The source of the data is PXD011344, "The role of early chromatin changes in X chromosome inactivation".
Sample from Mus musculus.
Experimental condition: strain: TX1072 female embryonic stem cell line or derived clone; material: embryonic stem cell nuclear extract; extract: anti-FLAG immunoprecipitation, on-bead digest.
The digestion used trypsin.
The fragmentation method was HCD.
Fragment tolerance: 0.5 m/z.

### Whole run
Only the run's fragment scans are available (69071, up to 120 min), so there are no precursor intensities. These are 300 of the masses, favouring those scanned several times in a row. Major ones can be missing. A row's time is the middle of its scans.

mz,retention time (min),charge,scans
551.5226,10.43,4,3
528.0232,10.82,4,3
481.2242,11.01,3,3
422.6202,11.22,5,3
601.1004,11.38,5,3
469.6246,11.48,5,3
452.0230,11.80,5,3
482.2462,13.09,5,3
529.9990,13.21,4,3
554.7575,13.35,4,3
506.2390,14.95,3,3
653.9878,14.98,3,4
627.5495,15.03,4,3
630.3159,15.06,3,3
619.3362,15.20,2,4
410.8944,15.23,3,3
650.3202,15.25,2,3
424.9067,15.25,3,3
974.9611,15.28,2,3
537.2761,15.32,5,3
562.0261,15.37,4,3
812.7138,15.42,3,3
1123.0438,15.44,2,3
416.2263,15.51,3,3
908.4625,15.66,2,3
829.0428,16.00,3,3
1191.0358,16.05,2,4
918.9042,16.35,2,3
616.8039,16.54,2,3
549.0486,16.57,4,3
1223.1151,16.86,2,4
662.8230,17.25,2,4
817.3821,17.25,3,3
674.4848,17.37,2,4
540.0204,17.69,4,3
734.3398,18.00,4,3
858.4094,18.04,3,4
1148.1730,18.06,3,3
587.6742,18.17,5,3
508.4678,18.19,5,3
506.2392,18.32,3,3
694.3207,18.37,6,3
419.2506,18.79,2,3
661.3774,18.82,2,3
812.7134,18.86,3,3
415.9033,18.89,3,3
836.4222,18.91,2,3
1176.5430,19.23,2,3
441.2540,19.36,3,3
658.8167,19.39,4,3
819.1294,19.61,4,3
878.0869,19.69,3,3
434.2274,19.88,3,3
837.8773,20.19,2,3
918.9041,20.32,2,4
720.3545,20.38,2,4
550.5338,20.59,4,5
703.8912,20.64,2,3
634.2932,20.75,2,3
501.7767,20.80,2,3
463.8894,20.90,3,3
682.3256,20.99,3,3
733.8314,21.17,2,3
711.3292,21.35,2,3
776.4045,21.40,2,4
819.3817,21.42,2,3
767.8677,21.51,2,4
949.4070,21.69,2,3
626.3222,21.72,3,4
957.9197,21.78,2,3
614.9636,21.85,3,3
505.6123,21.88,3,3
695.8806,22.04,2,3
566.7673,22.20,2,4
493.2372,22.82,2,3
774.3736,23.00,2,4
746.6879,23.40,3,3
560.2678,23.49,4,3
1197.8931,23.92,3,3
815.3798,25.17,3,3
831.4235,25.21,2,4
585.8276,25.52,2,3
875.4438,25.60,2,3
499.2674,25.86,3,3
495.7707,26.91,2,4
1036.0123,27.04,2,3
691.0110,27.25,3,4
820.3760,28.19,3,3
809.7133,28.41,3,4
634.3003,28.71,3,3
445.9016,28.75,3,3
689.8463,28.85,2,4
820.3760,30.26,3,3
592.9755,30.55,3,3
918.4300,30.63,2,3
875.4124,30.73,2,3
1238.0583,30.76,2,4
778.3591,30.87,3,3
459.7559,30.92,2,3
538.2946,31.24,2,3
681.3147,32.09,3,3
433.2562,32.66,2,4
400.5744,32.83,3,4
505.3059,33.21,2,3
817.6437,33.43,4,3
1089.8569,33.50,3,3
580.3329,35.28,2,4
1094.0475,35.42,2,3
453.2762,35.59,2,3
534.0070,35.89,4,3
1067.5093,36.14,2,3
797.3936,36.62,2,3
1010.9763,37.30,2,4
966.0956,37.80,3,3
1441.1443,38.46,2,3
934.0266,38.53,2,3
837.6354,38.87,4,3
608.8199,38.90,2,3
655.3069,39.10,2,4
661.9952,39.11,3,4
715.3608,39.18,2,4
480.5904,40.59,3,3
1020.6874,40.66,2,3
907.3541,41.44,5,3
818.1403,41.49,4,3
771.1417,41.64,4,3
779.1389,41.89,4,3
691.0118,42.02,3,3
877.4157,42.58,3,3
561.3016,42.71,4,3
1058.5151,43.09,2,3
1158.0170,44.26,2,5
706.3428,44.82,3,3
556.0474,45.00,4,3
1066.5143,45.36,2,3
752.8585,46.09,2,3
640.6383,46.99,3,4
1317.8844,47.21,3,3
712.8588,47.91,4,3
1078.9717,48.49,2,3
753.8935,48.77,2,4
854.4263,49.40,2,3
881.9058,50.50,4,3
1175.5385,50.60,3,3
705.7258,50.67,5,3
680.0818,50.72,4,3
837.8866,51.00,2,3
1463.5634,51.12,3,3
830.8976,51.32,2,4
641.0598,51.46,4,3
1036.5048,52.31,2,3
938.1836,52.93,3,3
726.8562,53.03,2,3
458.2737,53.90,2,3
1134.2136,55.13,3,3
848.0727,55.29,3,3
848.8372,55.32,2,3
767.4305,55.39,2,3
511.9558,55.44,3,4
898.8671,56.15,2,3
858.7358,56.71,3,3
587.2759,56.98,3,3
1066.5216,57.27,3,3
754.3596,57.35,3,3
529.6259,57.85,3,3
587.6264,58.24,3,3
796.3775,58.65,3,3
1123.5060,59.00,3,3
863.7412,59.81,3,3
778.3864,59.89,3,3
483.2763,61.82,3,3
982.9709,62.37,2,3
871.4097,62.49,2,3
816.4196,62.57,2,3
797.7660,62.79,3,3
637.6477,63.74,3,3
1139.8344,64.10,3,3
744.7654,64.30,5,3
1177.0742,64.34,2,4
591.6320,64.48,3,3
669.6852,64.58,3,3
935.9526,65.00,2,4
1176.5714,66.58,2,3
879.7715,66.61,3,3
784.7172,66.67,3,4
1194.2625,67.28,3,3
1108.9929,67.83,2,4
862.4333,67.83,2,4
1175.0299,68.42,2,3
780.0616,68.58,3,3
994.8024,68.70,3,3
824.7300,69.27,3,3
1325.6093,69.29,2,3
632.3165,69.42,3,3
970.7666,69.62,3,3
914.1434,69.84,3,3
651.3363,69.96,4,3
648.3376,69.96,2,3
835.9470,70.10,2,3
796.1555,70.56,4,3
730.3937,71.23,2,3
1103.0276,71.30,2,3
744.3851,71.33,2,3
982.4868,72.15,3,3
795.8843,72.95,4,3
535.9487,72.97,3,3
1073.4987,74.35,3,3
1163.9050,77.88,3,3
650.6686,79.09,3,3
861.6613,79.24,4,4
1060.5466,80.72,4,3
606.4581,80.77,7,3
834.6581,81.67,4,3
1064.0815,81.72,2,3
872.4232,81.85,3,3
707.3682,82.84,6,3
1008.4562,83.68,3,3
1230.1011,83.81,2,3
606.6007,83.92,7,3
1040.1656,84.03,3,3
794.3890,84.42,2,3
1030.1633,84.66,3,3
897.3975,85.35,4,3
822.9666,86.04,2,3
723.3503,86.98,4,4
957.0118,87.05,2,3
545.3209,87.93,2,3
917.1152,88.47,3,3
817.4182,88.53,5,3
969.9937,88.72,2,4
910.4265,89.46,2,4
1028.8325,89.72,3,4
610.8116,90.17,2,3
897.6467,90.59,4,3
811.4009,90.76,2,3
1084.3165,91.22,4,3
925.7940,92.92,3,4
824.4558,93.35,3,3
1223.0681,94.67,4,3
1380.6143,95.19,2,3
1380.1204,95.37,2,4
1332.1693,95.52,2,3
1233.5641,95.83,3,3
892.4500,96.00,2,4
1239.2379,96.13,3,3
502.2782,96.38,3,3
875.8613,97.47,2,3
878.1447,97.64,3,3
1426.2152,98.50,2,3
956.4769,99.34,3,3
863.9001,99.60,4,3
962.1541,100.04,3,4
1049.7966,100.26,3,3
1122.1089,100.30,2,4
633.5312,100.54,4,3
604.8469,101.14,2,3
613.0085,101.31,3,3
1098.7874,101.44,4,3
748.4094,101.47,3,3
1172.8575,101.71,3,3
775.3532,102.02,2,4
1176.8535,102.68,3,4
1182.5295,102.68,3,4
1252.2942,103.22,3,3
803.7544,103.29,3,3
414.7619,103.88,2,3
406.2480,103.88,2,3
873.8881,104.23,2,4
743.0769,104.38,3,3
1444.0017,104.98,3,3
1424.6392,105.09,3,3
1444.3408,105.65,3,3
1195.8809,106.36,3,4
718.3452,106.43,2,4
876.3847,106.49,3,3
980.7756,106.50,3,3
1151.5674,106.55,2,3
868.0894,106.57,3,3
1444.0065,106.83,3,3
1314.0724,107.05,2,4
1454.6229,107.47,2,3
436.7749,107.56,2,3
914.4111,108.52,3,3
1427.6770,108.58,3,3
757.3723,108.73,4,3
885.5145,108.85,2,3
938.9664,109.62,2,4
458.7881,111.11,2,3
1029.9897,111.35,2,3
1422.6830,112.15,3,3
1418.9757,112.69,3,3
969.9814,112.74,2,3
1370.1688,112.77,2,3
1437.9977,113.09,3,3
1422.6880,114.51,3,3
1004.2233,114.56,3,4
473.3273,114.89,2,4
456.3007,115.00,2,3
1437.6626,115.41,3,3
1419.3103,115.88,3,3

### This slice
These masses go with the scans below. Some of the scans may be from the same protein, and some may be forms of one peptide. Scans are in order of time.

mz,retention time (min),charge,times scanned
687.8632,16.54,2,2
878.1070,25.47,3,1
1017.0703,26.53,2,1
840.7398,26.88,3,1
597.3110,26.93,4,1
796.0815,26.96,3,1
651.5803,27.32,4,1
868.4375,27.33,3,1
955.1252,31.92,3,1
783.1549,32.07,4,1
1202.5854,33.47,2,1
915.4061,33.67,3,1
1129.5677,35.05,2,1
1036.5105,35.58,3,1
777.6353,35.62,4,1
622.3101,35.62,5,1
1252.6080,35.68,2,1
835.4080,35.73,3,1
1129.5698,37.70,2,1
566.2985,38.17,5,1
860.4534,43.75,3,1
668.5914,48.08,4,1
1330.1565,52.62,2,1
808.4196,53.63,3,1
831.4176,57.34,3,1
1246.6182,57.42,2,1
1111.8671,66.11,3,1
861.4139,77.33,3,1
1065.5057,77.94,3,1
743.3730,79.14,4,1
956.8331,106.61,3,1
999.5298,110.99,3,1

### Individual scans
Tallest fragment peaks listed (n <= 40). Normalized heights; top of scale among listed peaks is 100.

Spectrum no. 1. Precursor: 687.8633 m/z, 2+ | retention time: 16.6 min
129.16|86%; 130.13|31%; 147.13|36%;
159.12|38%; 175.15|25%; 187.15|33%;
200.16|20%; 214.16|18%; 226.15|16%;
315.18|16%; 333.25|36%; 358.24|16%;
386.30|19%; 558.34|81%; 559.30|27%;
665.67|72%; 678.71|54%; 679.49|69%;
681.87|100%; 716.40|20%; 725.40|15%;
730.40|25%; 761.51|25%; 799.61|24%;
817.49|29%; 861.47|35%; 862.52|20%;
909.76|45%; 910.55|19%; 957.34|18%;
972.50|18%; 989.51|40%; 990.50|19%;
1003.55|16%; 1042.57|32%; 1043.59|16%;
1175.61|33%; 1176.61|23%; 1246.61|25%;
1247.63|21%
Fragment ions: 147.13 y1 +K | 333.25 y2 +W | 558.34 y5 +PGA | 730.40 y7 +AT | 861.47 y8 +M | 989.51 y9 +Q | 1175.61 y11 +SV | 1246.61 y12 +A | 200.16 b2 +KA | 386.30 b4 +SV | 716.40 b7 +QMA | 817.49 b8 +T | 1042.57 b11 +PGA | 129.16 y1-H2O | 315.18 y2-H2O | 972.50 y9-NH3 | 358.24 a4 | 678.71 prec-H2O 2+ | 159.12 Imm-W | 559.30 y5 13C | 862.52 y8 13C | 990.50 y9 13C | 1043.59 b11 13C | 1176.61 y11 13C | 1247.63 y12 13C
Ranked matches: {"KASVQMATPGAWK": "99%"}
Source protein: Supervillin (Svil, Q8K4L3)

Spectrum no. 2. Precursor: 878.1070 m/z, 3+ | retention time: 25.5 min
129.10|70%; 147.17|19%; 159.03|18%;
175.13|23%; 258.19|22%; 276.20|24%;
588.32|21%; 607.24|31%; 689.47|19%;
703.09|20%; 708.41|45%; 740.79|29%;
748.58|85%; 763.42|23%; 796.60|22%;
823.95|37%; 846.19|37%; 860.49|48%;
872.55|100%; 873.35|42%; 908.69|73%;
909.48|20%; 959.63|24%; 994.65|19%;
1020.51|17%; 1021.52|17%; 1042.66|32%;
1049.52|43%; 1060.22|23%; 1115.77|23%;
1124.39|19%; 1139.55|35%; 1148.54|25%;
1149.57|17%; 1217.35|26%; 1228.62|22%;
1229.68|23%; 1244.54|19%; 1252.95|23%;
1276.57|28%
Fragment ions: 147.17 y1 +K | 276.20 y2 +E | 588.32 y5 +QLA | 1020.51 y9 | 1148.54 y10 +Q | 1276.57 y11 +Q | 703.09 y12 2+ +K | 908.69 y16 2+ | 994.65 y18 2+ +AT | 1060.22 y19 2+ +M | 1124.39 y20 2+ +Q | 1217.35 y22 2+ +SV | 1252.95 y23 2+ +A | 1042.66 b11 | 1228.62 b12 +W | 129.10 y1-H2O | 872.55 prec-H2O 3+ | 159.03 Imm-W | 1149.57 y10 13C
Ranked matches: {"KASVQMATPGAWKQQESSEQLAEK": "99%"}
Source protein: Supervillin (Svil, Q8K4L3)

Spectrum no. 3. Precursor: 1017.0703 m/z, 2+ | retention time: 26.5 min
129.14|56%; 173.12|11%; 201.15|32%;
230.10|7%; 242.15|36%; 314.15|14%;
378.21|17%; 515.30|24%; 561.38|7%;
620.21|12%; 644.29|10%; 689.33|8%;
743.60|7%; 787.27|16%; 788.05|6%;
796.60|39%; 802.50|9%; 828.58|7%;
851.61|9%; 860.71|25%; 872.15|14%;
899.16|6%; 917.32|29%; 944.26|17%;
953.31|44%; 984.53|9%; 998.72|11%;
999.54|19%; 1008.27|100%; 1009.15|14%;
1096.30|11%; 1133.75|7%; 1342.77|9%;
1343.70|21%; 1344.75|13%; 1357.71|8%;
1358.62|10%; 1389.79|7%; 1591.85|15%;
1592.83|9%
Fragment ions: 378.21 y4 | 515.30 y5 +H | 644.29 y6 +E | 953.31 y9 +PLV | 1591.85 y14 | 796.60 y14 2+ | 860.71 y15 2+ +K | 917.32 y16 2+ +L | 201.15 b2 +SI | 314.15 b3 +L | 1389.79 b12 | 828.58 b14 2+ +EH | 872.15 b15 2+ +S | 944.26 b17 2+ +GS | 129.14 y1-H2O | 851.61 y15-H2O 2+ | 173.12 a2 | 1008.27 prec-H2O 2+ | 1592.83 y14 13C
Ranked matches: {"SILKPQAWRPLVEHSGSK": "99%"}
Source protein: Supervillin (Svil, Q8K4L3)

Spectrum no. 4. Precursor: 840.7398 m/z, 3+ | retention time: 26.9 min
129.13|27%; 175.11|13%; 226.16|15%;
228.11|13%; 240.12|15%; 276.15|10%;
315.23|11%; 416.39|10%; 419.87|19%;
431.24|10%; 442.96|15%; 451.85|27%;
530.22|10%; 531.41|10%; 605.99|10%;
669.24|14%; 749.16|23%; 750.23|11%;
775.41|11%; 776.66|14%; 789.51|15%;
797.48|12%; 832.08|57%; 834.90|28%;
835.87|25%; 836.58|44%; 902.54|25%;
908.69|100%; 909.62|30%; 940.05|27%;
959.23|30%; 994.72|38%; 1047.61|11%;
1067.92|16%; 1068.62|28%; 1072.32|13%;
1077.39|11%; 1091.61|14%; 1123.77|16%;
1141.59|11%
Relative to scan 2, the neutral mass is about 112.10 Da lighter. Recurring here: that scan's y2, y16 2+ and y18 2+. Shifted by that mass, divided by the ion's charge: that scan's y20 2+ to 1067.92 (y19 2+ here).
Fragment ions: 276.15 y2 +EK | 908.69 y16 2+ | 605.99 y16 3+ | 959.23 y17 2+ +T | 994.72 y18 2+ +A | 1067.92 y19 2+ +M(+15.99) | 129.13 y1-H2O | 240.12 b3-H2O | 902.54 b17 2+ or a10 | 834.90 prec-H2O 3+
Ranked matches: {"ASVQM(+15.99)ATPGAWKQQESSEQLAEK": "90%"}
Source protein: Supervillin (Svil, Q8K4L3)

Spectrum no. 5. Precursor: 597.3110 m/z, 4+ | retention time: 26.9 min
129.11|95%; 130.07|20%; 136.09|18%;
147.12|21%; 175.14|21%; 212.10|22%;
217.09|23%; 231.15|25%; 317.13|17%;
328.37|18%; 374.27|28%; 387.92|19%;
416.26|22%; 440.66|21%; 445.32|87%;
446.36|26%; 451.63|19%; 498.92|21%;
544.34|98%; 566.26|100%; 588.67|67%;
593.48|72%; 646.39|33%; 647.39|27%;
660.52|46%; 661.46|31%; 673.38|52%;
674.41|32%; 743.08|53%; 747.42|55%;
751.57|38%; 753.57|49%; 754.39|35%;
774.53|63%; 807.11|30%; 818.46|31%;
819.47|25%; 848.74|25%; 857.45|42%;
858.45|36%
Fragment ions: 147.12 y1 +K | 374.27 y3 +AR | 445.32 y4 +A | 544.34 y5 +V | 673.38 y6 +E | 774.53 y7 +T | 387.92 y7 2+ | 743.08 b13 2+ | 807.11 b14 2+ +Q | 857.45 b15 2+ +T | 129.11 y1-H2O | 753.57 y20 3+ or y14 2+ | 446.36 y4 13C
Ranked matches: {"KFSLKEFGETTSEQTEVAARK": "90%"}
Source protein: Supervillin (Svil, Q8K4L3)

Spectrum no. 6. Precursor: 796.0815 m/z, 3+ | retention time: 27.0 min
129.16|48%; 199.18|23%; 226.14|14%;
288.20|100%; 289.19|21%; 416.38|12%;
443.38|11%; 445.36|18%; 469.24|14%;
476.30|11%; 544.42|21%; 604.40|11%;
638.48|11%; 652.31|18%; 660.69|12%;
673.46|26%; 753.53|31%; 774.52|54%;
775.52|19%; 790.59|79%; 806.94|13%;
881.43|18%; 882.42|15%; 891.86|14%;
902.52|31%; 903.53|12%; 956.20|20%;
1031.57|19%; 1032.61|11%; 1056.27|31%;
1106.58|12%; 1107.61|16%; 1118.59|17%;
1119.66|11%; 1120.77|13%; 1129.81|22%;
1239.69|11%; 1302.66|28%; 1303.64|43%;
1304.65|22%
Same neutral mass as scan 5, at another charge and at about the same time. Shared peaks include scan 5's b14 2+, y4, y5, y6 and y7.
Fragment ions: 445.36 y4 | 544.42 y5 +V | 673.46 y6 +E | 774.52 y7 +T | 902.52 y8 +Q | 1031.57 y9 +E | 1118.59 y10 +S | 891.86 y16 2+ | 956.20 y17 2+ +K | 1056.27 y19 2+ +SL | 1129.81 y20 2+ +F | 753.53 y20 3+ | 476.30 b4 | 604.40 b5 +K | 469.24 b8 2+ +EFG | 806.94 b14 2+ | 129.16 y1-H2O | 1120.77 b20 2+ or y20-H2O 2+ | 775.52 y7 13C | 903.53 y8 13C | 1032.61 y9 13C | 1119.66 y10 13C
Ranked matches: {"KFSLKEFGETTSEQTEVAARK": "99%"}
Source protein: Supervillin (Svil, Q8K4L3)

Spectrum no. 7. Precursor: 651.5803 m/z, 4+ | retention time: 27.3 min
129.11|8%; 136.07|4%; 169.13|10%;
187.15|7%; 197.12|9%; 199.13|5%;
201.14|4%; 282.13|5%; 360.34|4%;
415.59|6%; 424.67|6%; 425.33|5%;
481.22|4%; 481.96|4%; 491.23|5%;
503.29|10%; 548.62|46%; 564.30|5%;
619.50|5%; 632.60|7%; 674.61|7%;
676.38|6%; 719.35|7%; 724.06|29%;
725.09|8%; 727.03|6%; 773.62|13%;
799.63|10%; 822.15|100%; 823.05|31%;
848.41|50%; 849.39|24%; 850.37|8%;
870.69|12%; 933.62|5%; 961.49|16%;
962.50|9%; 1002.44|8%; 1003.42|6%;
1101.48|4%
Fragment ions: 503.29 y4 | 674.61 y11 2+ | 724.06 y12 2+ +V | 773.62 y13 2+ +V | 822.15 y14 2+ +P | 548.62 y14 3+ | 719.35 b7 | 360.34 b7 2+ | 848.41 b8 +E | 424.67 b8 2+ | 961.49 b9 +I | 481.22 b9 2+ | 129.11 y1-H2O | 201.14 y2-NH3 | 136.07 Imm-Y | 849.39 b8 13C | 962.50 b9 13C
Ranked matches: {"ARYPSGSEIPVVEDEEKVDERAK": "90%"}
Source protein: a variant or close relative of Supervillin (Svil, Q8K4L3)

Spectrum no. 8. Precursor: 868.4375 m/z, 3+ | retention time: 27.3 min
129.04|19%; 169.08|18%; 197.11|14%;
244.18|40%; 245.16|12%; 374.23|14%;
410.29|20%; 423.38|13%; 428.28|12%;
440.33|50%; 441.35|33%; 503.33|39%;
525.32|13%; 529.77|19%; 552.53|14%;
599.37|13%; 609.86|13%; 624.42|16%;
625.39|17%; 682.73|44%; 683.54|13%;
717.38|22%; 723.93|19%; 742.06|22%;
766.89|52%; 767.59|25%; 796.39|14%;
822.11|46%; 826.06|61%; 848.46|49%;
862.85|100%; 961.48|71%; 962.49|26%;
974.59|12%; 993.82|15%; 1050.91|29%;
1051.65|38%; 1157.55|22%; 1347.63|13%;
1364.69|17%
Same neutral mass as scan 7, in a different charge state and at about the same time. Recurring here: that scan's b8, b9, y4, y12 2+ and y14 2+.
Fragment ions: 374.23 y3 +RAK | 503.33 y4 +E | 717.38 y6 +VD | 423.38 y7 2+ +K | 974.59 y8 +E | 552.53 y9 2+ +E | 609.86 y10 2+ +D | 1347.63 y11 +E | 723.93 y12 2+ +V | 822.11 y14 2+ +PV | 848.46 b8 | 961.48 b9 +I | 529.77 b10 2+ +P | 1157.55 b11 +V | 993.82 b18 2+ | 1050.91 b19 2+ +D | 796.39 b21 3+ +ER | 129.04 y1-H2O | 742.06 b14-H2O 2+ | 962.49 b9 13C
Ranked matches: {"ARYPSGSEIPVVEDEEKVDERAK": "99%"}
Source protein: a variant or close relative of Supervillin (Svil, Q8K4L3)

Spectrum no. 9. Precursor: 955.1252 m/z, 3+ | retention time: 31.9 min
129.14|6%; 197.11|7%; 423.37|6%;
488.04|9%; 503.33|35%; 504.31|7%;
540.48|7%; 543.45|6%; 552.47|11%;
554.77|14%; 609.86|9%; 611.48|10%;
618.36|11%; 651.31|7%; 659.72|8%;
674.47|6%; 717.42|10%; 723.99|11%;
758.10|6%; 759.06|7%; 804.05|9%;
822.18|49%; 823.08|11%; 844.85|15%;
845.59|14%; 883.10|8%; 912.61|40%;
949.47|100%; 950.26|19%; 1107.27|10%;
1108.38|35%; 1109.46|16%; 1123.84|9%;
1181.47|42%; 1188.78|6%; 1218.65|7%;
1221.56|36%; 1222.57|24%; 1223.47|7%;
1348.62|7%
Fragment ions: 503.33 y4 | 618.36 y5 +D | 717.42 y6 +V | 845.59 y7 +K | 423.37 y7 2+ | 488.04 y8 2+ +E | 552.47 y9 2+ +E | 1218.65 y10 +D | 609.86 y10 2+ | 674.47 y11 2+ +E | 723.99 y12 2+ +V | 822.18 y14 2+ +PV | 1107.27 y20 2+ | 1188.78 y21 2+ +Y | 844.85 y22 3+ +R | 912.61 y24 3+ +SD | 651.31 b5 | 1108.38 b10 | 554.77 b10 2+ | 1221.56 b11 +I | 611.48 b11 2+ | 659.72 b12 2+ +P | 759.06 b14 2+ +VV | 1123.84 b20 2+ | 1181.47 b21 2+ +D | 129.14 y1-H2O | 883.10 b23 3+ or y23 3+ | 949.47 prec-H2O 3+ | 504.31 y4 13C | 1109.46 b10 13C | 1222.57 b11 13C
Ranked matches: {"ESDRYPSGSEIPVVEDEEKVDERAK": "99%"}
Source protein: Supervillin (Svil, Q8K4L3)

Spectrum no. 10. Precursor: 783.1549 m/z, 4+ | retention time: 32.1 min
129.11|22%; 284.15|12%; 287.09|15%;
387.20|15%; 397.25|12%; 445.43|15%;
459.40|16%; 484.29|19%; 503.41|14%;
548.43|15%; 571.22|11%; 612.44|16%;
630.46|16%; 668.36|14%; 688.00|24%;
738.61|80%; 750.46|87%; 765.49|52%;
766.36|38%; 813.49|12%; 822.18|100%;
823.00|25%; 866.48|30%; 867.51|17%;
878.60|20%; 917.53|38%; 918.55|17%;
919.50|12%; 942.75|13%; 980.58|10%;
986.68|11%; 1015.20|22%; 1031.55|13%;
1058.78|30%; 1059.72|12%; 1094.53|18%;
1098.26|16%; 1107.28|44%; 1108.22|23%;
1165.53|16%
Fragment ions: 503.41 y4 | 822.18 y14 2+ | 548.43 y14 3+ | 878.60 y15 2+ +I | 986.68 y17 2+ +SE | 1015.20 y18 2+ +G | 1058.78 y19 2+ +S | 1107.28 y20 2+ +P | 738.61 y20 3+ | 287.09 b3 +ASK | 917.53 b8 | 459.40 b8 2+ | 688.00 b13 2+ | 129.11 y1-H2O | 1098.26 y20-H2O 2+ | 397.25 b4-H2O | 484.29 a5 | 918.55 b8 13C
Ranked matches: {"ASKKPELYPSGSEIPVVEDEEKVDERAK": "90%"}
Source protein: a variant or close relative of Supervillin (Svil, Q8K4L3)

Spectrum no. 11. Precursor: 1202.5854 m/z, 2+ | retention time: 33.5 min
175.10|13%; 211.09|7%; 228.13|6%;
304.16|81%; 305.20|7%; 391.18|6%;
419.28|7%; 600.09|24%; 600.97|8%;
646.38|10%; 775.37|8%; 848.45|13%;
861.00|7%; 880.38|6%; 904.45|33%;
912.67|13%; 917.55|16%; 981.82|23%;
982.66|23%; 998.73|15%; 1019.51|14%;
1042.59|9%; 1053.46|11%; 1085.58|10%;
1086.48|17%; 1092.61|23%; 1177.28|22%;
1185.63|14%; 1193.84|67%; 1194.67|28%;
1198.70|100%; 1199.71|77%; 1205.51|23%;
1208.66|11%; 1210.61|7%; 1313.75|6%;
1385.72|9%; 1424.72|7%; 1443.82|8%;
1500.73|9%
Compared with scan 8, this peptide measures about 199.13 Da lighter. The peaks in common include scan 8's b8. Moved by the same mass: that scan's y3 to 175.10 (y1 here), y4 to 304.16 (y2 here), y8 to 775.37 (y6 here).
Fragment ions: 175.10 y1 +R | 304.16 y2 +E | 419.28 y3 +D | 646.38 y5 +KV | 775.37 y6 +E | 904.45 y7 +E | 1019.51 y8 +D | 1443.82 y12 | 228.13 b2 +AR | 391.18 b3 +Y | 848.45 b8 | 1385.72 b13 | 1500.73 b14 +D | 880.38 b16 2+ +EE | 998.73 y18-H2O 2+ | 211.09 b2-NH3 | 1193.84 prec-H2O 2+
Ranked matches: {"ARYPSGSEIPVVEDEEKVDER": "99%"}
Source protein: a variant or close relative of Supervillin (Svil, Q8K4L3)

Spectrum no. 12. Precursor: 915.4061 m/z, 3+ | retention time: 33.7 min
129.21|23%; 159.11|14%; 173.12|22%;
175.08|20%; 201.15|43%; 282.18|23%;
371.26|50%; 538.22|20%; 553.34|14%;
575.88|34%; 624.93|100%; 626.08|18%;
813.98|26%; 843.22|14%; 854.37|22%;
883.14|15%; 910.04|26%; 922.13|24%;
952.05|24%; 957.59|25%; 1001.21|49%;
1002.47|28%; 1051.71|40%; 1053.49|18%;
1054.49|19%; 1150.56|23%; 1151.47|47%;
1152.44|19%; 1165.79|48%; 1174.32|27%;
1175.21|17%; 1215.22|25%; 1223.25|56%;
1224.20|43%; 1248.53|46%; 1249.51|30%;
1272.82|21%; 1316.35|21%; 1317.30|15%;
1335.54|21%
Fragment ions: 175.08 y1 +R | 371.26 y3 +PV | 538.22 y4 +S(+79.97) | 854.37 y7 +NSD | 1054.49 y9 +AE | 1151.47 y10 +P | 1248.53 y11 +P | 624.93 y11 2+ | 1335.54 y12 +S | 813.98 y14 2+ +YK | 922.13 y16 2+ +TD | 957.59 y17 2+ +A | 1001.21 y18 2+ +S | 1051.71 y19 2+ +T | 1165.79 y21 2+ +NN | 1223.25 y22 2+ +D | 1272.82 y23 2+ +V | 1316.35 y24 2+ +S | 201.15 b2 +LS | 1053.49 y10-H3PO4 | 1150.56 y11-H3PO4 | 952.05 y18-H3PO4 2+ | 1002.47 y19-H3PO4 2+ | 1174.32 y22-H3PO4 2+ | 282.18 b3-H2O | 173.12 a2 | 883.14 prec-H3PO4 3+ | 1152.44 y10 13C | 1249.51 y11 13C
Ranked matches: {"LSVDNNTSATDYKSPPAENSDS(+79.97)PVR": "95%"}
Source protein: Supervillin (Svil, Q8K4L3)

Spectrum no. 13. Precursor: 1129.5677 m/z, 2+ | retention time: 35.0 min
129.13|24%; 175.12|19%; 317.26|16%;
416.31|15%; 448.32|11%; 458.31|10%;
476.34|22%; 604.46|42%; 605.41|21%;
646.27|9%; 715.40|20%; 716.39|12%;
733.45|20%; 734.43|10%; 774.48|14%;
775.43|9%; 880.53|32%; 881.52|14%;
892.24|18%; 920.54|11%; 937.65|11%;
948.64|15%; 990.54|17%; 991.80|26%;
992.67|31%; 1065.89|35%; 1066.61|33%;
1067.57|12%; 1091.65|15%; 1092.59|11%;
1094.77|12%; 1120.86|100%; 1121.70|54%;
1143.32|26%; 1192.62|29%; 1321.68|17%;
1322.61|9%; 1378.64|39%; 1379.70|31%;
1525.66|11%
Compared with scan 5, this peptide measures about 128.09 Da lighter. Shifted by that mass: scan 5's y4 to 317.26 (y3 here), y5 to 416.31 (y4 here), y7 to 646.27 (y6 here).
Fragment ions: 175.12 y1 +R | 317.26 y3 +AA | 416.31 y4 +V | 646.27 y6 +TE | 774.48 y7 +Q | 990.54 y9 +SE | 1091.65 y10 +T | 1192.62 y11 +T | 1321.68 y12 +E | 1378.64 y13 +G | 1525.66 y14 +F | 892.24 y16 2+ +KE | 948.64 y17 2+ +L | 1065.89 y19 2+ +FS | 476.34 b4 | 604.46 b5 +K | 733.45 b6 +E | 880.53 b7 +F | 937.65 b8 +G | 1066.61 b9 +E | 458.31 b4-H2O | 715.40 b6-H2O | 920.54 b8-NH3 | 448.32 a4 | 1120.86 prec-H2O 2+ | 605.41 b5 13C | 734.43 b6 13C | 775.43 y7 13C | 881.52 b7 13C | 1067.57 b9 13C | 1092.59 y10 13C | 1322.61 y12 13C | 1379.70 y13 13C
Ranked matches: {"KFSLKEFGETTSEQTEVAAR": "99%"}
Source protein: Supervillin (Svil, Q8K4L3)

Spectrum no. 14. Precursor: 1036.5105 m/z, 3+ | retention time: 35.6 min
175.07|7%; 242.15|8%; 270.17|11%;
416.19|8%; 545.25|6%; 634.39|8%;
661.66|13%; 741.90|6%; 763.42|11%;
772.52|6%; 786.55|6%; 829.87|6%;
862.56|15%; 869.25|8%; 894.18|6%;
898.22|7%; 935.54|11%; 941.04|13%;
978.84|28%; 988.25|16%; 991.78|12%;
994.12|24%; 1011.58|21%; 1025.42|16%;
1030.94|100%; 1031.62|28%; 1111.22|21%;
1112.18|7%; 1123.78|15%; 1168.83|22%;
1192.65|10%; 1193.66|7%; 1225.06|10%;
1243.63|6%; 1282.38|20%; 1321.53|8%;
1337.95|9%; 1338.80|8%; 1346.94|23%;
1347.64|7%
Fragment ions: 634.39 y5 | 763.42 y6 +E | 862.56 y7 +V | 1192.65 y10 +NTD | 1321.53 y11 +E | 661.66 y11 2+ | 869.25 y15 2+ | 1111.22 y19 2+ | 1168.83 y20 2+ +D | 1225.06 y21 2+ +L | 1282.38 y22 2+ +N | 1346.94 y23 2+ +E | 898.22 y23 3+ | 941.04 y24 3+ +Q | 978.84 y25 3+ +L | 175.07 b2 +SS | 416.19 b4 +LQ | 545.25 b5 +E | 772.52 b7 +NL | 1243.63 b11 | 829.87 b15 2+ | 894.18 b16 2+ +E | 1123.78 b20 2+ | 988.25 b26 3+ | 270.17 b3-H2O | 1337.95 b24 2+ or y23-H2O 2+ | 1030.94 prec-H2O 3+ | 1193.66 y10 13C
Ranked matches: {"SSLQENLDLKDKQASEENTDVETVMRK": "99%"}
Source protein: Supervillin (Svil, Q8K4L3)

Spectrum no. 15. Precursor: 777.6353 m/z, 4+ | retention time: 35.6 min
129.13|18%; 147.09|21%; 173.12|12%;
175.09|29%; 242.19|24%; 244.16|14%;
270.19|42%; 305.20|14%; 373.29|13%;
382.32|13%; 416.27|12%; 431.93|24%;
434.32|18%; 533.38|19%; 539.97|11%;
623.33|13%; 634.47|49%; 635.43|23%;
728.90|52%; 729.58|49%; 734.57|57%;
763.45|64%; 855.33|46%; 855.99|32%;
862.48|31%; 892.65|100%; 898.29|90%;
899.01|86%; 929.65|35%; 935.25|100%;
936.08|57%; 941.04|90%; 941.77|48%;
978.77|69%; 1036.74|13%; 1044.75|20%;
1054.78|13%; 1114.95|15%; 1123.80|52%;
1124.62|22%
Same neutral mass as scan 14, in a different charge state and at about the same time. Shared peaks include scan 14's b4, b20 2+, y5, y6, y7, y23 3+, y24 3+ and y25 3+.
Fragment ions: 147.09 y1 +K | 434.32 y3 +MR | 533.38 y4 +V | 634.47 y5 +T | 763.45 y6 +E | 382.32 y6 2+ | 862.48 y7 +V | 431.93 y7 2+ | 539.97 y9 2+ +TD | 1054.78 y18 2+ | 855.33 y22 3+ | 898.29 y23 3+ +E | 941.04 y24 3+ +Q | 978.77 y25 3+ +L | 175.09 b2 +SS | 416.27 b4 +LQ | 1123.80 b20 2+ | 129.13 y1-H2O | 270.19 b3-H2O | 1114.95 b20-H2O 2+ or b20-NH3 2+ | 635.43 y5 13C
Ranked matches: {"SSLQENLDLKDKQASEENTDVETVMRK": "99%"}
Source protein: Supervillin (Svil, Q8K4L3)

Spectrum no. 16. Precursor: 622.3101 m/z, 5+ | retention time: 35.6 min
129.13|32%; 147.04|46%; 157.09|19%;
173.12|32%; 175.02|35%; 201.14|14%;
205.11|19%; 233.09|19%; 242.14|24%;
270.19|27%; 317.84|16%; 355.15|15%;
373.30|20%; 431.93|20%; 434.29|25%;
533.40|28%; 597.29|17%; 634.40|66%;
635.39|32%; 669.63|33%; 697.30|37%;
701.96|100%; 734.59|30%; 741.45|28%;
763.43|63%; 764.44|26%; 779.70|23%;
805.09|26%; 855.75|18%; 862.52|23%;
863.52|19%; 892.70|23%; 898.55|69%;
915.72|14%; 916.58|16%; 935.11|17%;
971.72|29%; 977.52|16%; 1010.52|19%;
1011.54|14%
The same neutral mass as scan 15, in a different charge state and at about the same time. The peaks in common include scan 15's y1, y3, y4, y5, y6, y7, y7 2+ and y23 3+.
Fragment ions: 147.04 y1 +K | 434.29 y3 +MR | 533.40 y4 +V | 634.40 y5 +T | 317.84 y5 2+ | 763.43 y6 +E | 862.52 y7 +V | 431.93 y7 2+ | 977.52 y8 +D | 805.09 y14 2+ | 779.70 y20 3+ | 898.55 y23 3+ +ENL | 175.02 b2 +SS | 129.13 y1-H2O | 157.09 b2-H2O | 270.19 b3-H2O | 741.45 b13-H2O 2+ or y19 3+ | 635.39 y5 13C | 764.44 y6 13C
Ranked matches: {"SSLQENLDLKDKQASEENTDVETVMRK": "99%"}
Source protein: Supervillin (Svil, Q8K4L3)

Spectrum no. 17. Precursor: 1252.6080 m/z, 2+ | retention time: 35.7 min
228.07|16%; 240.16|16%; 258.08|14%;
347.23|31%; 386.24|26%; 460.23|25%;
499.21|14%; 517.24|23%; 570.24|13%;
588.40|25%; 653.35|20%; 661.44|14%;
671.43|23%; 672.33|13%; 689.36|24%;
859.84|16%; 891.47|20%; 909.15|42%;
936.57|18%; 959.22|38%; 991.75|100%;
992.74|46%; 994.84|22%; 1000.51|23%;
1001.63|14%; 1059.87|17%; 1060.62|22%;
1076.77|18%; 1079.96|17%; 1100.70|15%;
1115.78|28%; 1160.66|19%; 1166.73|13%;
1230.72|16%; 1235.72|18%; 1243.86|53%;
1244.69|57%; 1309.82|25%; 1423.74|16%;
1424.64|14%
Fragment ions: 347.23 y3 +AEK | 460.23 y4 +L | 891.47 y8 | 994.84 y18 2+ | 258.08 b3 +ASV | 386.24 b4 +Q | 517.24 b5 +M | 689.36 b7 +AT | 240.16 b3-H2O | 499.21 b5-H2O | 570.24 b6-H2O | 671.43 b7-H2O | 661.44 a7 | 588.40 y5 or b6 | 959.22 y17 2+ or b18 2+ | 1243.86 prec-H2O 2+
Ranked matches: {"ASVQMATPGAWKQQESSEQLAEK": "99%"}
Source protein: Supervillin (Svil, Q8K4L3)

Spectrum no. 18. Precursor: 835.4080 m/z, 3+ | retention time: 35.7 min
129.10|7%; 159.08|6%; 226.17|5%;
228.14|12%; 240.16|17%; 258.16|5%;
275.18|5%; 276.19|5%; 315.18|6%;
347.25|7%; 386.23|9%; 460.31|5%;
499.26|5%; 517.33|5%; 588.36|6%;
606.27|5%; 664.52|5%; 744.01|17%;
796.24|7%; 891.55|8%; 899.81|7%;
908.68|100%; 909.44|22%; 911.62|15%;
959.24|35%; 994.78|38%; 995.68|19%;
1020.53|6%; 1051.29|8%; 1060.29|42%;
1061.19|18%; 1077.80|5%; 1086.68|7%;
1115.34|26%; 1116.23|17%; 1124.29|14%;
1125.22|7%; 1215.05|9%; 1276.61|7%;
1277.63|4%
Same neutral mass as scan 17, in a different charge state and at about the same time. Recurring here: scan 17's b4, b5, y3, y4, y8 and y18 2+.
Fragment ions: 276.19 y2 +EK | 347.25 y3 +A | 460.31 y4 +L | 891.55 y8 | 1020.53 y9 +E | 1276.61 y11 +QQ | 796.24 y13 2+ +WK | 908.68 y16 2+ +PGA | 994.78 y18 2+ +AT | 1060.29 y19 2+ +M | 1124.29 y20 2+ +Q | 386.23 b4 | 517.33 b5 +M | 129.10 y1-H2O | 240.16 b3-H2O | 499.26 b5-H2O | 959.24 y17 2+ or b18 2+ | 1115.34 b21 2+ or y20-H2O 2+ | 1277.63 y11 13C
Ranked matches: {"ASVQMATPGAWKQQESSEQLAEK": "99%"}
Source protein: Supervillin (Svil, Q8K4L3)

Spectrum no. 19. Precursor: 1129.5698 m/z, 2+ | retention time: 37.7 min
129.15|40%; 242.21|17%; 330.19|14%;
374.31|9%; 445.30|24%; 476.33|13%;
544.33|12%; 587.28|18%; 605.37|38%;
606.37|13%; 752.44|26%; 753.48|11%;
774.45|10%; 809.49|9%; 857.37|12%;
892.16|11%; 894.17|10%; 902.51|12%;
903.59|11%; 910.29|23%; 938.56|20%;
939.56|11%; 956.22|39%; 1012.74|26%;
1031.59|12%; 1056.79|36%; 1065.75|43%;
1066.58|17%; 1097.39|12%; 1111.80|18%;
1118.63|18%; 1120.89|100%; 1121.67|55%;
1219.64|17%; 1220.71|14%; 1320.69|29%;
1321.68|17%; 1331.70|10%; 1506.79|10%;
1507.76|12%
Compared with scan 5, the neutral mass is about 128.09 Da lighter. Recurring here: scan 5's y3, y4, y5 and y7.
Fragment ions: 374.31 y3 +ARK | 445.30 y4 +A | 544.33 y5 +V | 774.45 y7 +TE | 902.51 y8 +Q | 1031.59 y9 +E | 1118.63 y10 +S | 1219.64 y11 +T | 1320.69 y12 +T | 1506.79 y14 +GE | 892.16 y16 2+ +EF | 956.22 y17 2+ +K | 1012.74 y18 2+ +L | 476.33 b4 | 605.37 b5 +E | 752.44 b6 +F | 809.49 b7 +G | 938.56 b8 +E | 1056.79 b19 2+ | 129.15 y1-H2O | 330.19 b3-H2O | 587.28 b5-H2O | 1120.89 prec-H2O 2+ | 606.37 b5 13C | 753.48 b6 13C | 939.56 b8 13C | 1220.71 y11 13C | 1321.68 y12 13C | 1507.76 y14 13C
Ranked matches: {"FSLKEFGETTSEQTEVAARK": "99%"}
Source protein: Supervillin (Svil, Q8K4L3)

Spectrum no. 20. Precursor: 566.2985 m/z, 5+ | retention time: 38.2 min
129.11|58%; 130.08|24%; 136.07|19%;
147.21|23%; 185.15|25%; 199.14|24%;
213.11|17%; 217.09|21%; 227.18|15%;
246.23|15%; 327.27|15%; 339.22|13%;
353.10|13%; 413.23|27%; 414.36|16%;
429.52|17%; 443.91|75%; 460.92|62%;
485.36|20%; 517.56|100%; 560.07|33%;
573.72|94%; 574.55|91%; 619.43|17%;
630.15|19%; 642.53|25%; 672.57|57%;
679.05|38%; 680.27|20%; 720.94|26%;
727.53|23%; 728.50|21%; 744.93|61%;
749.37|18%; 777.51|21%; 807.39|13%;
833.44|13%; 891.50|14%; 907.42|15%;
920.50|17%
Fragment ions: 147.21 y1 +K | 672.57 y12 2+ | 891.50 y24 3+ | 413.23 b3 +RQQ | 749.37 b7 | 443.91 b8 2+ +H | 517.56 b9 2+ +F | 573.72 b10 2+ +L | 679.05 b12 2+ +PI | 217.09 y2-NH3 | 727.53 y13-H2O 2+ | 777.51 b14-H2O 2+ | 129.11 a1 or y1-H2O
Ranked matches: {"RQQPAPAHFLPIQSESSTFDRVTSK": "90%"}
Source protein: Supervillin (Svil, Q8K4L3)

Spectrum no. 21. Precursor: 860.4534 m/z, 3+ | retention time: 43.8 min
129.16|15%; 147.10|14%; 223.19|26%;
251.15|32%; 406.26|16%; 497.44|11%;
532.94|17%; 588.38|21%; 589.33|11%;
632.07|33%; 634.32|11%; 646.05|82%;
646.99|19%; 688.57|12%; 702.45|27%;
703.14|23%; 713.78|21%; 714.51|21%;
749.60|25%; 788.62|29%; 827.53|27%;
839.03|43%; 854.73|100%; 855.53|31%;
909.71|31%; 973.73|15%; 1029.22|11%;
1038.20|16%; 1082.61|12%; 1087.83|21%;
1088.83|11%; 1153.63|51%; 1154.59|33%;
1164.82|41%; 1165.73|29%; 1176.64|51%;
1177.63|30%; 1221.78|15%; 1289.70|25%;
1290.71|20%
Fragment ions: 147.10 y1 +K | 406.26 y4 +STA | 634.32 y6 +EV | 1176.64 y11 | 1289.70 y12 +L | 713.78 y13 2+ +H | 749.60 y14 2+ +A | 827.53 b8 | 1082.61 b11 +PSA | 1153.63 b12 +A | 646.05 b13 2+ +H | 702.45 b14 2+ +L | 788.62 b16 2+ +GD | 909.71 b18 2+ +EL | 973.73 b19 2+ +K | 1038.20 b20 2+ +E | 1087.83 b21 2+ +V | 1029.22 b20-H2O 2+ | 129.16 a1 or y1-H2O | 854.73 prec-H2O 3+ | 1154.59 b12 13C | 1177.63 y11 13C
Ranked matches: {"RGSLELGNPSAAHLGDELKEVSTAK": "99%"}
Source protein: Supervillin (Svil, Q8K4L3)

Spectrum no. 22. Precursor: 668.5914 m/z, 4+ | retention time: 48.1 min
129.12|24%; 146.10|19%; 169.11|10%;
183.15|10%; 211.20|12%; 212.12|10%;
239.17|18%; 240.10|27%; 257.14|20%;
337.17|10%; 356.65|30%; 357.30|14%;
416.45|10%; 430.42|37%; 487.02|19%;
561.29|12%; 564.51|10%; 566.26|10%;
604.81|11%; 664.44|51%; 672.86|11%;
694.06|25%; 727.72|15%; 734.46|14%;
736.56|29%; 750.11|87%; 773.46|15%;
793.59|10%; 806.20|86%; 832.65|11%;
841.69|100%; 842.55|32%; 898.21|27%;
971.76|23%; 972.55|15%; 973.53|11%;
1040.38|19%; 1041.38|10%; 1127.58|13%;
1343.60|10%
Fragment ions: 1127.58 y10 | 564.51 y10 2+ | 1343.60 y12 +SE | 736.56 y13 2+ +Q | 841.69 y15 2+ +PI | 898.21 y16 2+ +L | 971.76 y17 2+ +F | 694.06 y18 3+ +H | 750.11 y20 3+ +PA | 806.20 y22 3+ +PA | 257.14 b2 +QQ | 832.65 y15-H2O 2+ | 239.17 b2-H2O | 240.10 b2-NH3 | 337.17 b3-NH3 | 430.42 b8-H2O 2+ | 129.12 y1-H2O or b2 2+ | 1040.38 y18 2+ or y9 | 664.44 prec-H2O 4+
Ranked matches: {"QQPAPAHFLPIQSESSTFDRVTSK": "99%"}
Source protein: Supervillin (Svil, Q8K4L3)

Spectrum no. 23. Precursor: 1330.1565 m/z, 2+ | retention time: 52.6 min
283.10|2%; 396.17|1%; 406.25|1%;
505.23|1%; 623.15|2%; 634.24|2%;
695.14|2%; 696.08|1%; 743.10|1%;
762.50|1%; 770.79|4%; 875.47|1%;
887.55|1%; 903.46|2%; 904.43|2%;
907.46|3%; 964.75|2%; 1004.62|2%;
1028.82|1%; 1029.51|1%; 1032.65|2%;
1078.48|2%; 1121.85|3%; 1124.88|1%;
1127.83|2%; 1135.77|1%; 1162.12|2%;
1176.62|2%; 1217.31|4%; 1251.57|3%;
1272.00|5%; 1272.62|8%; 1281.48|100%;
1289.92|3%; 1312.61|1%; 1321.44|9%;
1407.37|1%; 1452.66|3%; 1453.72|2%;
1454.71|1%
Against scan 21, this peptide measures about 79.96 Da heavier. Shared peaks include that scan's y11 and y12. Shifted by that mass: scan 21's b8 to 907.46.
Fragment ions: 1176.62 y11 | 1289.92 y12 +L | 907.46 b8 | 770.79 b15 2+ | 283.10 b3-H3PO4 | 396.17 b4-H3PO4 | 1272.62 b13-H3PO4 or y12-NH3 | 1281.48 prec-H3PO4 2+ | 1321.44 prec-H2O 2+
Ranked matches: {"RGS(+79.97)LELGNPSAAHLGDELKEVSTAK": "90%"}
Source protein: Supervillin (Svil, Q8K4L3)

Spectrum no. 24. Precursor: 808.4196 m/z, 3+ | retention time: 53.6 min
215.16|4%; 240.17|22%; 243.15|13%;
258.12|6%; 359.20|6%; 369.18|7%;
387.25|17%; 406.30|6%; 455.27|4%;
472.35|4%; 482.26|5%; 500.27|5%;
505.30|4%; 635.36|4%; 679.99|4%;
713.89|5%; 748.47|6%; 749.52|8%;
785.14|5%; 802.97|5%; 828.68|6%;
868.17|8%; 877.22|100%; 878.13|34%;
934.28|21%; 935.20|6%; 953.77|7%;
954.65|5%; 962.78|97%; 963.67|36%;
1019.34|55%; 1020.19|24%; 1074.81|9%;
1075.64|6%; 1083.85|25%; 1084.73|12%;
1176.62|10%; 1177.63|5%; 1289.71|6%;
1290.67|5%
Relative to scan 21, this peptide measures about 156.10 Da lighter. Recurring here: scan 21's y4, y11, y12, y13 2+ and y14 2+.
Fragment ions: 406.30 y4 | 505.30 y5 +V | 1176.62 y11 | 1289.71 y12 +L | 713.89 y13 2+ +H | 749.52 y14 2+ +A | 785.14 y15 2+ +A | 828.68 y16 2+ +S | 877.22 y17 2+ +P | 934.28 y18 2+ +N | 962.78 y19 2+ +G | 1019.34 y20 2+ +L | 679.99 y20 3+ | 1083.85 y21 2+ +E | 258.12 b3 +GSL | 387.25 b4 +E | 500.27 b5 +L | 868.17 y17-H2O 2+ | 1074.81 y21-H2O 2+ | 240.17 b3-H2O | 369.18 b4-H2O | 482.26 b5-H2O | 359.20 a4 | 472.35 a5 | 1177.63 y11 13C | 1290.67 y12 13C
Ranked matches: {"GSLELGNPSAAHLGDELKEVSTAK": "99%"}
Source protein: Supervillin (Svil, Q8K4L3)

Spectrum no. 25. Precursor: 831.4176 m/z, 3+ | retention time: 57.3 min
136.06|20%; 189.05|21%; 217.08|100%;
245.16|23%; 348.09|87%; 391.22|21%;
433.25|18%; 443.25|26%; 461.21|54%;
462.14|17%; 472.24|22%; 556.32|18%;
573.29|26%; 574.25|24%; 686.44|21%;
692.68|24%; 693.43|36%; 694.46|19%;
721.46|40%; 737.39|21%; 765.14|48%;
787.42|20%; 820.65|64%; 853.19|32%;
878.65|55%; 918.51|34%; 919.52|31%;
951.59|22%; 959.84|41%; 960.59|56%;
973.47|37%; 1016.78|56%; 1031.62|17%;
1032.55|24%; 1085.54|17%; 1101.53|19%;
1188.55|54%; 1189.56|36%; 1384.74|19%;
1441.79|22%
Fragment ions: 472.24 y4 | 573.29 y5 +T | 686.44 y6 +L | 787.42 y7 +T | 973.47 y9 +DA | 1101.53 y10 +Q | 1188.55 y11 +S | 1384.74 y13 +PV | 692.68 y13 2+ | 1441.79 y14 +G | 721.46 y14 2+ | 765.14 y15 2+ +S | 878.65 y17 2+ +VQ | 959.84 y18 2+ +Y | 1016.78 y19 2+ +L | 217.08 b2 +SE | 348.09 b3 +M | 461.21 b4 +L | 737.39 b6 +LY | 853.19 b16 2+ | 960.59 b18 2+ +TL | 443.25 b4-H2O | 556.32 b5-H2O | 189.05 a2 | 433.25 a4 | 951.59 b18-H2O 2+ or y18-NH3 2+ | 136.06 Imm-Y | 462.14 b4 13C | 1189.56 y11 13C
Ranked matches: {"SEMLLYVQSGPVSQDATLTSHTK": "99%"}
Source protein: Supervillin (Svil, Q8K4L3)

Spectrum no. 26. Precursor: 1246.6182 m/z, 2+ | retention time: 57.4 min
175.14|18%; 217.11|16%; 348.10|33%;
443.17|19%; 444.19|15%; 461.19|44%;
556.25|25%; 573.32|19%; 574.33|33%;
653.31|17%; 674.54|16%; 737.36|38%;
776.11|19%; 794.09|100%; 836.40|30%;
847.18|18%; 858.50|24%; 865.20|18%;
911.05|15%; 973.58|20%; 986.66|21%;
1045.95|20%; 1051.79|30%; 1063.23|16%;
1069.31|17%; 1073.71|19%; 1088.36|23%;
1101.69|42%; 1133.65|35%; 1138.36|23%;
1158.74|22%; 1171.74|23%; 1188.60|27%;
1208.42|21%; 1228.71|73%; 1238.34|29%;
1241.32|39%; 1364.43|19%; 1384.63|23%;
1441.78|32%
The same neutral mass as scan 25, in a different charge state and at about the same time. Shared peaks include scan 25's b4, b6, y5, y9, y10, y11, y13 and y14.
Fragment ions: 573.32 y5 | 858.50 y8 +ATL | 973.58 y9 +D | 1101.69 y10 +Q | 1188.60 y11 +S | 1384.63 y13 +PV | 1441.78 y14 +G | 217.11 b2 +SE | 348.10 b3 +M | 461.19 b4 +L | 574.33 b5 +L | 737.36 b6 +Y | 836.40 b7 +V | 443.17 b4-H2O | 556.25 y5-NH3 or b5-H2O
Ranked matches: {"SEMLLYVQSGPVSQDATLTSHTK": "99%"}
Source protein: Supervillin (Svil, Q8K4L3)

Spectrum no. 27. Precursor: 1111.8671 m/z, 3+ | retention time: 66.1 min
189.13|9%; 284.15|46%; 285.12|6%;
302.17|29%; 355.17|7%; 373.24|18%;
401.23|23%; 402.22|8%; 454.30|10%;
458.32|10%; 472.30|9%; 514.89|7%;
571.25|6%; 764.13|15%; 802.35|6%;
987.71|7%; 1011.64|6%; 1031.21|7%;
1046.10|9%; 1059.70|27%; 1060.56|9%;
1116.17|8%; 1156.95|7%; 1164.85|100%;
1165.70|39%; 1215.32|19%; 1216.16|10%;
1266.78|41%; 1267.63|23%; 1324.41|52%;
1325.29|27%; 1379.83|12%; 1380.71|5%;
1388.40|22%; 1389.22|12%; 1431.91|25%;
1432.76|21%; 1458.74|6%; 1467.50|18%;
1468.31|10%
Fragment ions: 458.32 y7 2+ | 514.89 y8 2+ +L | 571.25 y9 2+ +L | 764.13 y12 2+ +QEQ | 987.71 y16 2+ | 1031.21 y17 2+ +S | 1059.70 y18 2+ +G | 1116.17 y19 2+ +L | 1164.85 y20 2+ +P | 1215.32 y21 2+ +T | 1266.78 y22 2+ +C | 1324.41 y23 2+ +D | 1388.40 y24 2+ +Q | 1431.91 y25 2+ +S | 1467.50 y26 2+ +A | 189.13 b2 +TS | 302.17 b3 +L | 401.23 b4 +V | 472.30 b5 +A | 802.35 b8 +SQD | 284.15 b3-H2O | 454.30 b5-H2O | 373.24 a4 | 402.22 b4 13C
Ranked matches: {"TSLVASQDCTPLGSNMSDQEQLLNVENQRR": "99%"}
Source protein: Supervillin (Svil, Q8K4L3)

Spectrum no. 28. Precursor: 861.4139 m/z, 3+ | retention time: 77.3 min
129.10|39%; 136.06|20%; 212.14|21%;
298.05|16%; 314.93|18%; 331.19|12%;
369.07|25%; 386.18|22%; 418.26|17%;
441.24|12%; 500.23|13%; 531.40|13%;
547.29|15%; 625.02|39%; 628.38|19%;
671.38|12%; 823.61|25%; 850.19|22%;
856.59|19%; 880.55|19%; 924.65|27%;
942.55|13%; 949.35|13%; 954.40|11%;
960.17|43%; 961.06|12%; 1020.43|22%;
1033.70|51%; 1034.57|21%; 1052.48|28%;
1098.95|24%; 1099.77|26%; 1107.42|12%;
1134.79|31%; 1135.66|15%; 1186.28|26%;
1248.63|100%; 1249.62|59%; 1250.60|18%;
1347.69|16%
Fragment ions: 331.19 y3 +PSK | 418.26 y4 +S | 880.55 y8 | 1052.48 y10 +GD | 1248.63 y12 +PV | 625.02 y12 2+ | 1347.69 y13 +V | 924.65 y18 2+ | 960.17 y19 2+ +A | 1033.70 y20 2+ +F | 1098.95 y21 2+ +M | 1134.79 y22 2+ +A | 1186.28 y23 2+ +C | 823.61 y24 3+ +P | 212.14 b2 +NP | 386.18 b4 +CA | 1107.42 b11 | 129.10 y1-H2O | 628.38 y6-H2O | 298.05 b3-NH3 | 369.07 b4-NH3 | 500.23 b5-NH3 | 1249.62 y12 13C
Ranked matches: {"NPCAMFASGEVKVPVGDSFLDSPSK": "99%"}
Source protein: Supervillin (Svil, Q8K4L3)

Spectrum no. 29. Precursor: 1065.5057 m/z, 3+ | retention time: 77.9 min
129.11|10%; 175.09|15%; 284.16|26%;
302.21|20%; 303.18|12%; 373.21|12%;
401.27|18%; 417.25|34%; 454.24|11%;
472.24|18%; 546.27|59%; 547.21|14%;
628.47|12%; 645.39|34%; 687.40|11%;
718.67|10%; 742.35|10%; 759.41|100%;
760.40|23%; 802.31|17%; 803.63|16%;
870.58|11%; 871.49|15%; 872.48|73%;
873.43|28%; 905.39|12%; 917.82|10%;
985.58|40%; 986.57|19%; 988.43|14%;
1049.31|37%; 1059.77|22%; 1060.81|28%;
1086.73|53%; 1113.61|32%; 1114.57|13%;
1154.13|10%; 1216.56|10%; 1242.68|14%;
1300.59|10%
Fragment ions: 175.09 y1 +R | 303.18 y2 +Q | 417.25 y3 +N | 546.27 y4 +E | 645.39 y5 +V | 759.41 y6 +N | 872.48 y7 +L | 985.58 y8 +L | 1113.61 y9 +Q | 1242.68 y10 +E | 917.82 y15 2+ | 302.21 b3 +TSL | 401.27 b4 +V | 472.24 b5 +A | 687.40 b7 +SQ | 905.39 b9 +DC | 1216.56 b12 +TPL | 742.35 y6-NH3 | 284.16 b3-H2O | 454.24 b5-H2O | 988.43 b10-H2O | 802.31 b8 or b16-H2O 2+ | 547.21 y4 13C | 760.40 y6 13C | 873.43 y7 13C | 986.57 y8 13C | 1114.57 y9 13C
Ranked matches: {"TSLVASQDCTPLGSNM(+15.99)SDQEQLLNVENQR isolated at M+1": "80%", "TSLVASQDCTPLGSN(+0.98)M(+15.99)SDQEQLLNVENQR": "5%"}
Source protein: Supervillin (Svil, Q8K4L3)

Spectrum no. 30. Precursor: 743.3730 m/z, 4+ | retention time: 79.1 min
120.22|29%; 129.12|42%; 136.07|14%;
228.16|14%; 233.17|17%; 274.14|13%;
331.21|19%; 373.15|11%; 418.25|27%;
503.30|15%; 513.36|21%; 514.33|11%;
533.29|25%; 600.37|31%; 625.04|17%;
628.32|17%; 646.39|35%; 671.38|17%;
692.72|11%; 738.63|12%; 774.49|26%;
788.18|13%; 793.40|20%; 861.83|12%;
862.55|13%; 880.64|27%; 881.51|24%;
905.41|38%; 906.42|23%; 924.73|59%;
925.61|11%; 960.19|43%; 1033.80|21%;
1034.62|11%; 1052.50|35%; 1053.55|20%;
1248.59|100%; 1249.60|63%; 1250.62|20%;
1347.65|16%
Relative to scan 28, the neutral mass is about 388.24 Da heavier. Recurring here: that scan's y3, y4, y12, y12 2+, y13, y18 2+ and y20 2+. Shifted by that mass: that scan's b2 to 600.37 (b5 here), b4 to 774.49 (b7 here).
Fragment ions: 331.21 y3 +PSK | 418.25 y4 +S | 533.29 y5 +D | 646.39 y6 +L | 793.40 y7 +F | 1248.59 y12 | 625.04 y12 2+ | 1347.65 y13 +V | 738.63 y14 2+ +K | 788.18 y15 2+ +V | 924.73 y18 2+ +SGE | 1033.80 y20 2+ +FA | 503.30 b4 | 600.37 b5 +P | 774.49 b7 +CA | 905.41 b8 +M | 129.12 y1-H2O | 628.32 y6-H2O | 233.17 a2 | 861.83 b16 2+ or y25 3+ | 960.19 y19 2+ or b18 2+ | 1052.50 y10 or b9 | 120.22 Imm-F | 906.42 b8 13C | 1249.60 y12 13C
Ranked matches: {"LFKNPCAMFASGEVKVPVGDSFLDSPSK": "99%"}
Source protein: Supervillin (Svil, Q8K4L3)

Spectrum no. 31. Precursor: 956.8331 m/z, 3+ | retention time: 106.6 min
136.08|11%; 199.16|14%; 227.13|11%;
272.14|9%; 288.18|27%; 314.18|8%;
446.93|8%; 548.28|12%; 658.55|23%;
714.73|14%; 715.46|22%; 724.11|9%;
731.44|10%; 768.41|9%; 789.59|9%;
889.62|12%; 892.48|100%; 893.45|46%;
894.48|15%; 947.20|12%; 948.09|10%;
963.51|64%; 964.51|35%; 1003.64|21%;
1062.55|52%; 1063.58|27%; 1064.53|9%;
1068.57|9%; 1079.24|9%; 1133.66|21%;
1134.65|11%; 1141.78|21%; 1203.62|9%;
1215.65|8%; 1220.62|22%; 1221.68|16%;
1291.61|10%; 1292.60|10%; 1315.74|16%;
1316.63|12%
Fragment ions: 288.18 y2 +LR | 892.48 y8 | 446.93 y8 2+ | 963.51 y9 +A | 1062.55 y10 +V | 1133.66 y11 +A | 1220.62 y12 +S | 1291.61 y13 +A | 768.41 y15 2+ +IM | 227.13 b2 +LI | 314.18 b3 +S | 548.28 b5 +FS | 724.11 b14 2+ | 789.59 b15 2+ +M | 1203.62 y12-NH3 | 1003.64 y20-H2O 2+ | 1315.74 b13-H2O | 1079.24 b22-H2O 2+ | 199.16 a2 | 136.08 Imm-Y | 893.45 y8 13C | 964.51 y9 13C | 1063.58 y10 13C | 1134.65 y11 13C | 1221.68 y12 13C
Ranked matches: {"LISFSPTVNTSVSIMASAVAPTYAGDLR": "90%"}
Source protein: Supervillin (Svil, Q8K4L3)

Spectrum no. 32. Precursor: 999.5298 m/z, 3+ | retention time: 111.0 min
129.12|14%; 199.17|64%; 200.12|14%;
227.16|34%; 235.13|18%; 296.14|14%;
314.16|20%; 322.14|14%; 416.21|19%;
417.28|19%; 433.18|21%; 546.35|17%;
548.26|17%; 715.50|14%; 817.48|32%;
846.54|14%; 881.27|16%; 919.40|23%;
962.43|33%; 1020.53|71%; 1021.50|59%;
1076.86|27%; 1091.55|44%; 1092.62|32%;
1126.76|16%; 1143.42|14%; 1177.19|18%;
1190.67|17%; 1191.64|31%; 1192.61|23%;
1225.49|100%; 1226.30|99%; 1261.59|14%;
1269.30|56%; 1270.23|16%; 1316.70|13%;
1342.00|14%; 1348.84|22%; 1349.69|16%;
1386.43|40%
Relative to scan 31, this peptide measures about 128.09 Da heavier. The peaks in common include scan 31's b2, b3 and b5. Shifted by that mass: scan 31's y2 to 416.21 (y3 here), y8 to 1020.53 (y9 here), y9 to 1091.55 (y10 here), y10 to 1190.67 (y11 here), y11 to 1261.59 (y12 here).
Fragment ions: 416.21 y3 +LRK | 1020.53 y9 | 1091.55 y10 +A | 546.35 y10 2+ | 1190.67 y11 +V | 1261.59 y12 +A | 1348.84 y13 +S | 1076.86 y21 2+ | 1225.49 y24 2+ +PTV | 1342.00 y26 2+ +FS | 227.16 b2 +LI | 314.16 b3 +S | 548.26 b5 +FS | 129.12 y1-H2O | 296.14 b3-H2O | 1316.70 b13-NH3 | 199.17 a2 | 433.18 a4 | 817.48 a8 or y24 3+ | 1092.62 y10 13C | 1349.69 y13 13C
Ranked matches: {"LISFSPTVNTSVSIMASAVAPTYAGDLRK": "90%"}
Source protein: Supervillin (Svil, Q8K4L3)

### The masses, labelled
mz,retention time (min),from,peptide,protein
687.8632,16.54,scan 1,KASVQMATPGAWK,Svil
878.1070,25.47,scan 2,KASVQMATPGAWKQQESSEQLAEK,Svil
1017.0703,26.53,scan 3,SILKPQAWRPLVEHSGSK,Svil
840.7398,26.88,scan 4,ASVQM(+15.99)ATPGAWKQQESSEQLAEK,Svil
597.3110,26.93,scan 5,KFSLKEFGETTSEQTEVAARK,Svil
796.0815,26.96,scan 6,KFSLKEFGETTSEQTEVAARK,Svil
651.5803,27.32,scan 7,ARYPSGSEIPVVEDEEKVDERAK,a variant or close relative of Svil
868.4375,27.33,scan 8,ARYPSGSEIPVVEDEEKVDERAK,a variant or close relative of Svil
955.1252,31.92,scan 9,ESDRYPSGSEIPVVEDEEKVDERAK,Svil
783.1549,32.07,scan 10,ASKKPELYPSGSEIPVVEDEEKVDERAK,a variant or close relative of Svil
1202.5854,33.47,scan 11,ARYPSGSEIPVVEDEEKVDER,a variant or close relative of Svil
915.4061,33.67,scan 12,LSVDNNTSATDYKSPPAENSDS(+79.97)PVR,Svil
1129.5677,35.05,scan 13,KFSLKEFGETTSEQTEVAAR,Svil
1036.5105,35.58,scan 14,SSLQENLDLKDKQASEENTDVETVMRK,Svil
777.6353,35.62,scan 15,SSLQENLDLKDKQASEENTDVETVMRK,Svil
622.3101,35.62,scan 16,SSLQENLDLKDKQASEENTDVETVMRK,Svil
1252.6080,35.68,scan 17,ASVQMATPGAWKQQESSEQLAEK,Svil
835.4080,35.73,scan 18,ASVQMATPGAWKQQESSEQLAEK,Svil
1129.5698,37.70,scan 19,FSLKEFGETTSEQTEVAARK,Svil
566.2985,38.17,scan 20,RQQPAPAHFLPIQSESSTFDRVTSK,Svil
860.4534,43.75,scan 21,RGSLELGNPSAAHLGDELKEVSTAK,Svil
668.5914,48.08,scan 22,QQPAPAHFLPIQSESSTFDRVTSK,Svil
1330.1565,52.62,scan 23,RGS(+79.97)LELGNPSAAHLGDELKEVSTAK,Svil
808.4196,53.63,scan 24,GSLELGNPSAAHLGDELKEVSTAK,Svil
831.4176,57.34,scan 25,SEMLLYVQSGPVSQDATLTSHTK,Svil
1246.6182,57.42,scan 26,SEMLLYVQSGPVSQDATLTSHTK,Svil
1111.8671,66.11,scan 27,TSLVASQDCTPLGSNMSDQEQLLNVENQRR,Svil
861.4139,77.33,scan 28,NPCAMFASGEVKVPVGDSFLDSPSK,Svil
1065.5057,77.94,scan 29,TSLVASQDCTPLGSNM(+15.99)SDQEQLLNVENQR isolated at M+1 (uncertain),Svil
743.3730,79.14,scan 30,LFKNPCAMFASGEVKVPVGDSFLDSPSK,Svil
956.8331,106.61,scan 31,LISFSPTVNTSVSIMASAVAPTYAGDLR,Svil
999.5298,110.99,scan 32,LISFSPTVNTSVSIMASAVAPTYAGDLRK,Svil

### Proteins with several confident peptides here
- Scans 1, 2, 3, 4, 5, 6, 7, 8, 9, 10, 11, 12, 13, 14, 15, 16, 17, 18, 19, 20, 21, 22, 23, 24, 25, 26, 27, 28, 29, 30, 31 and 32: 24 peptides of Supervillin (Svil, Q8K4L3) or of its close relatives.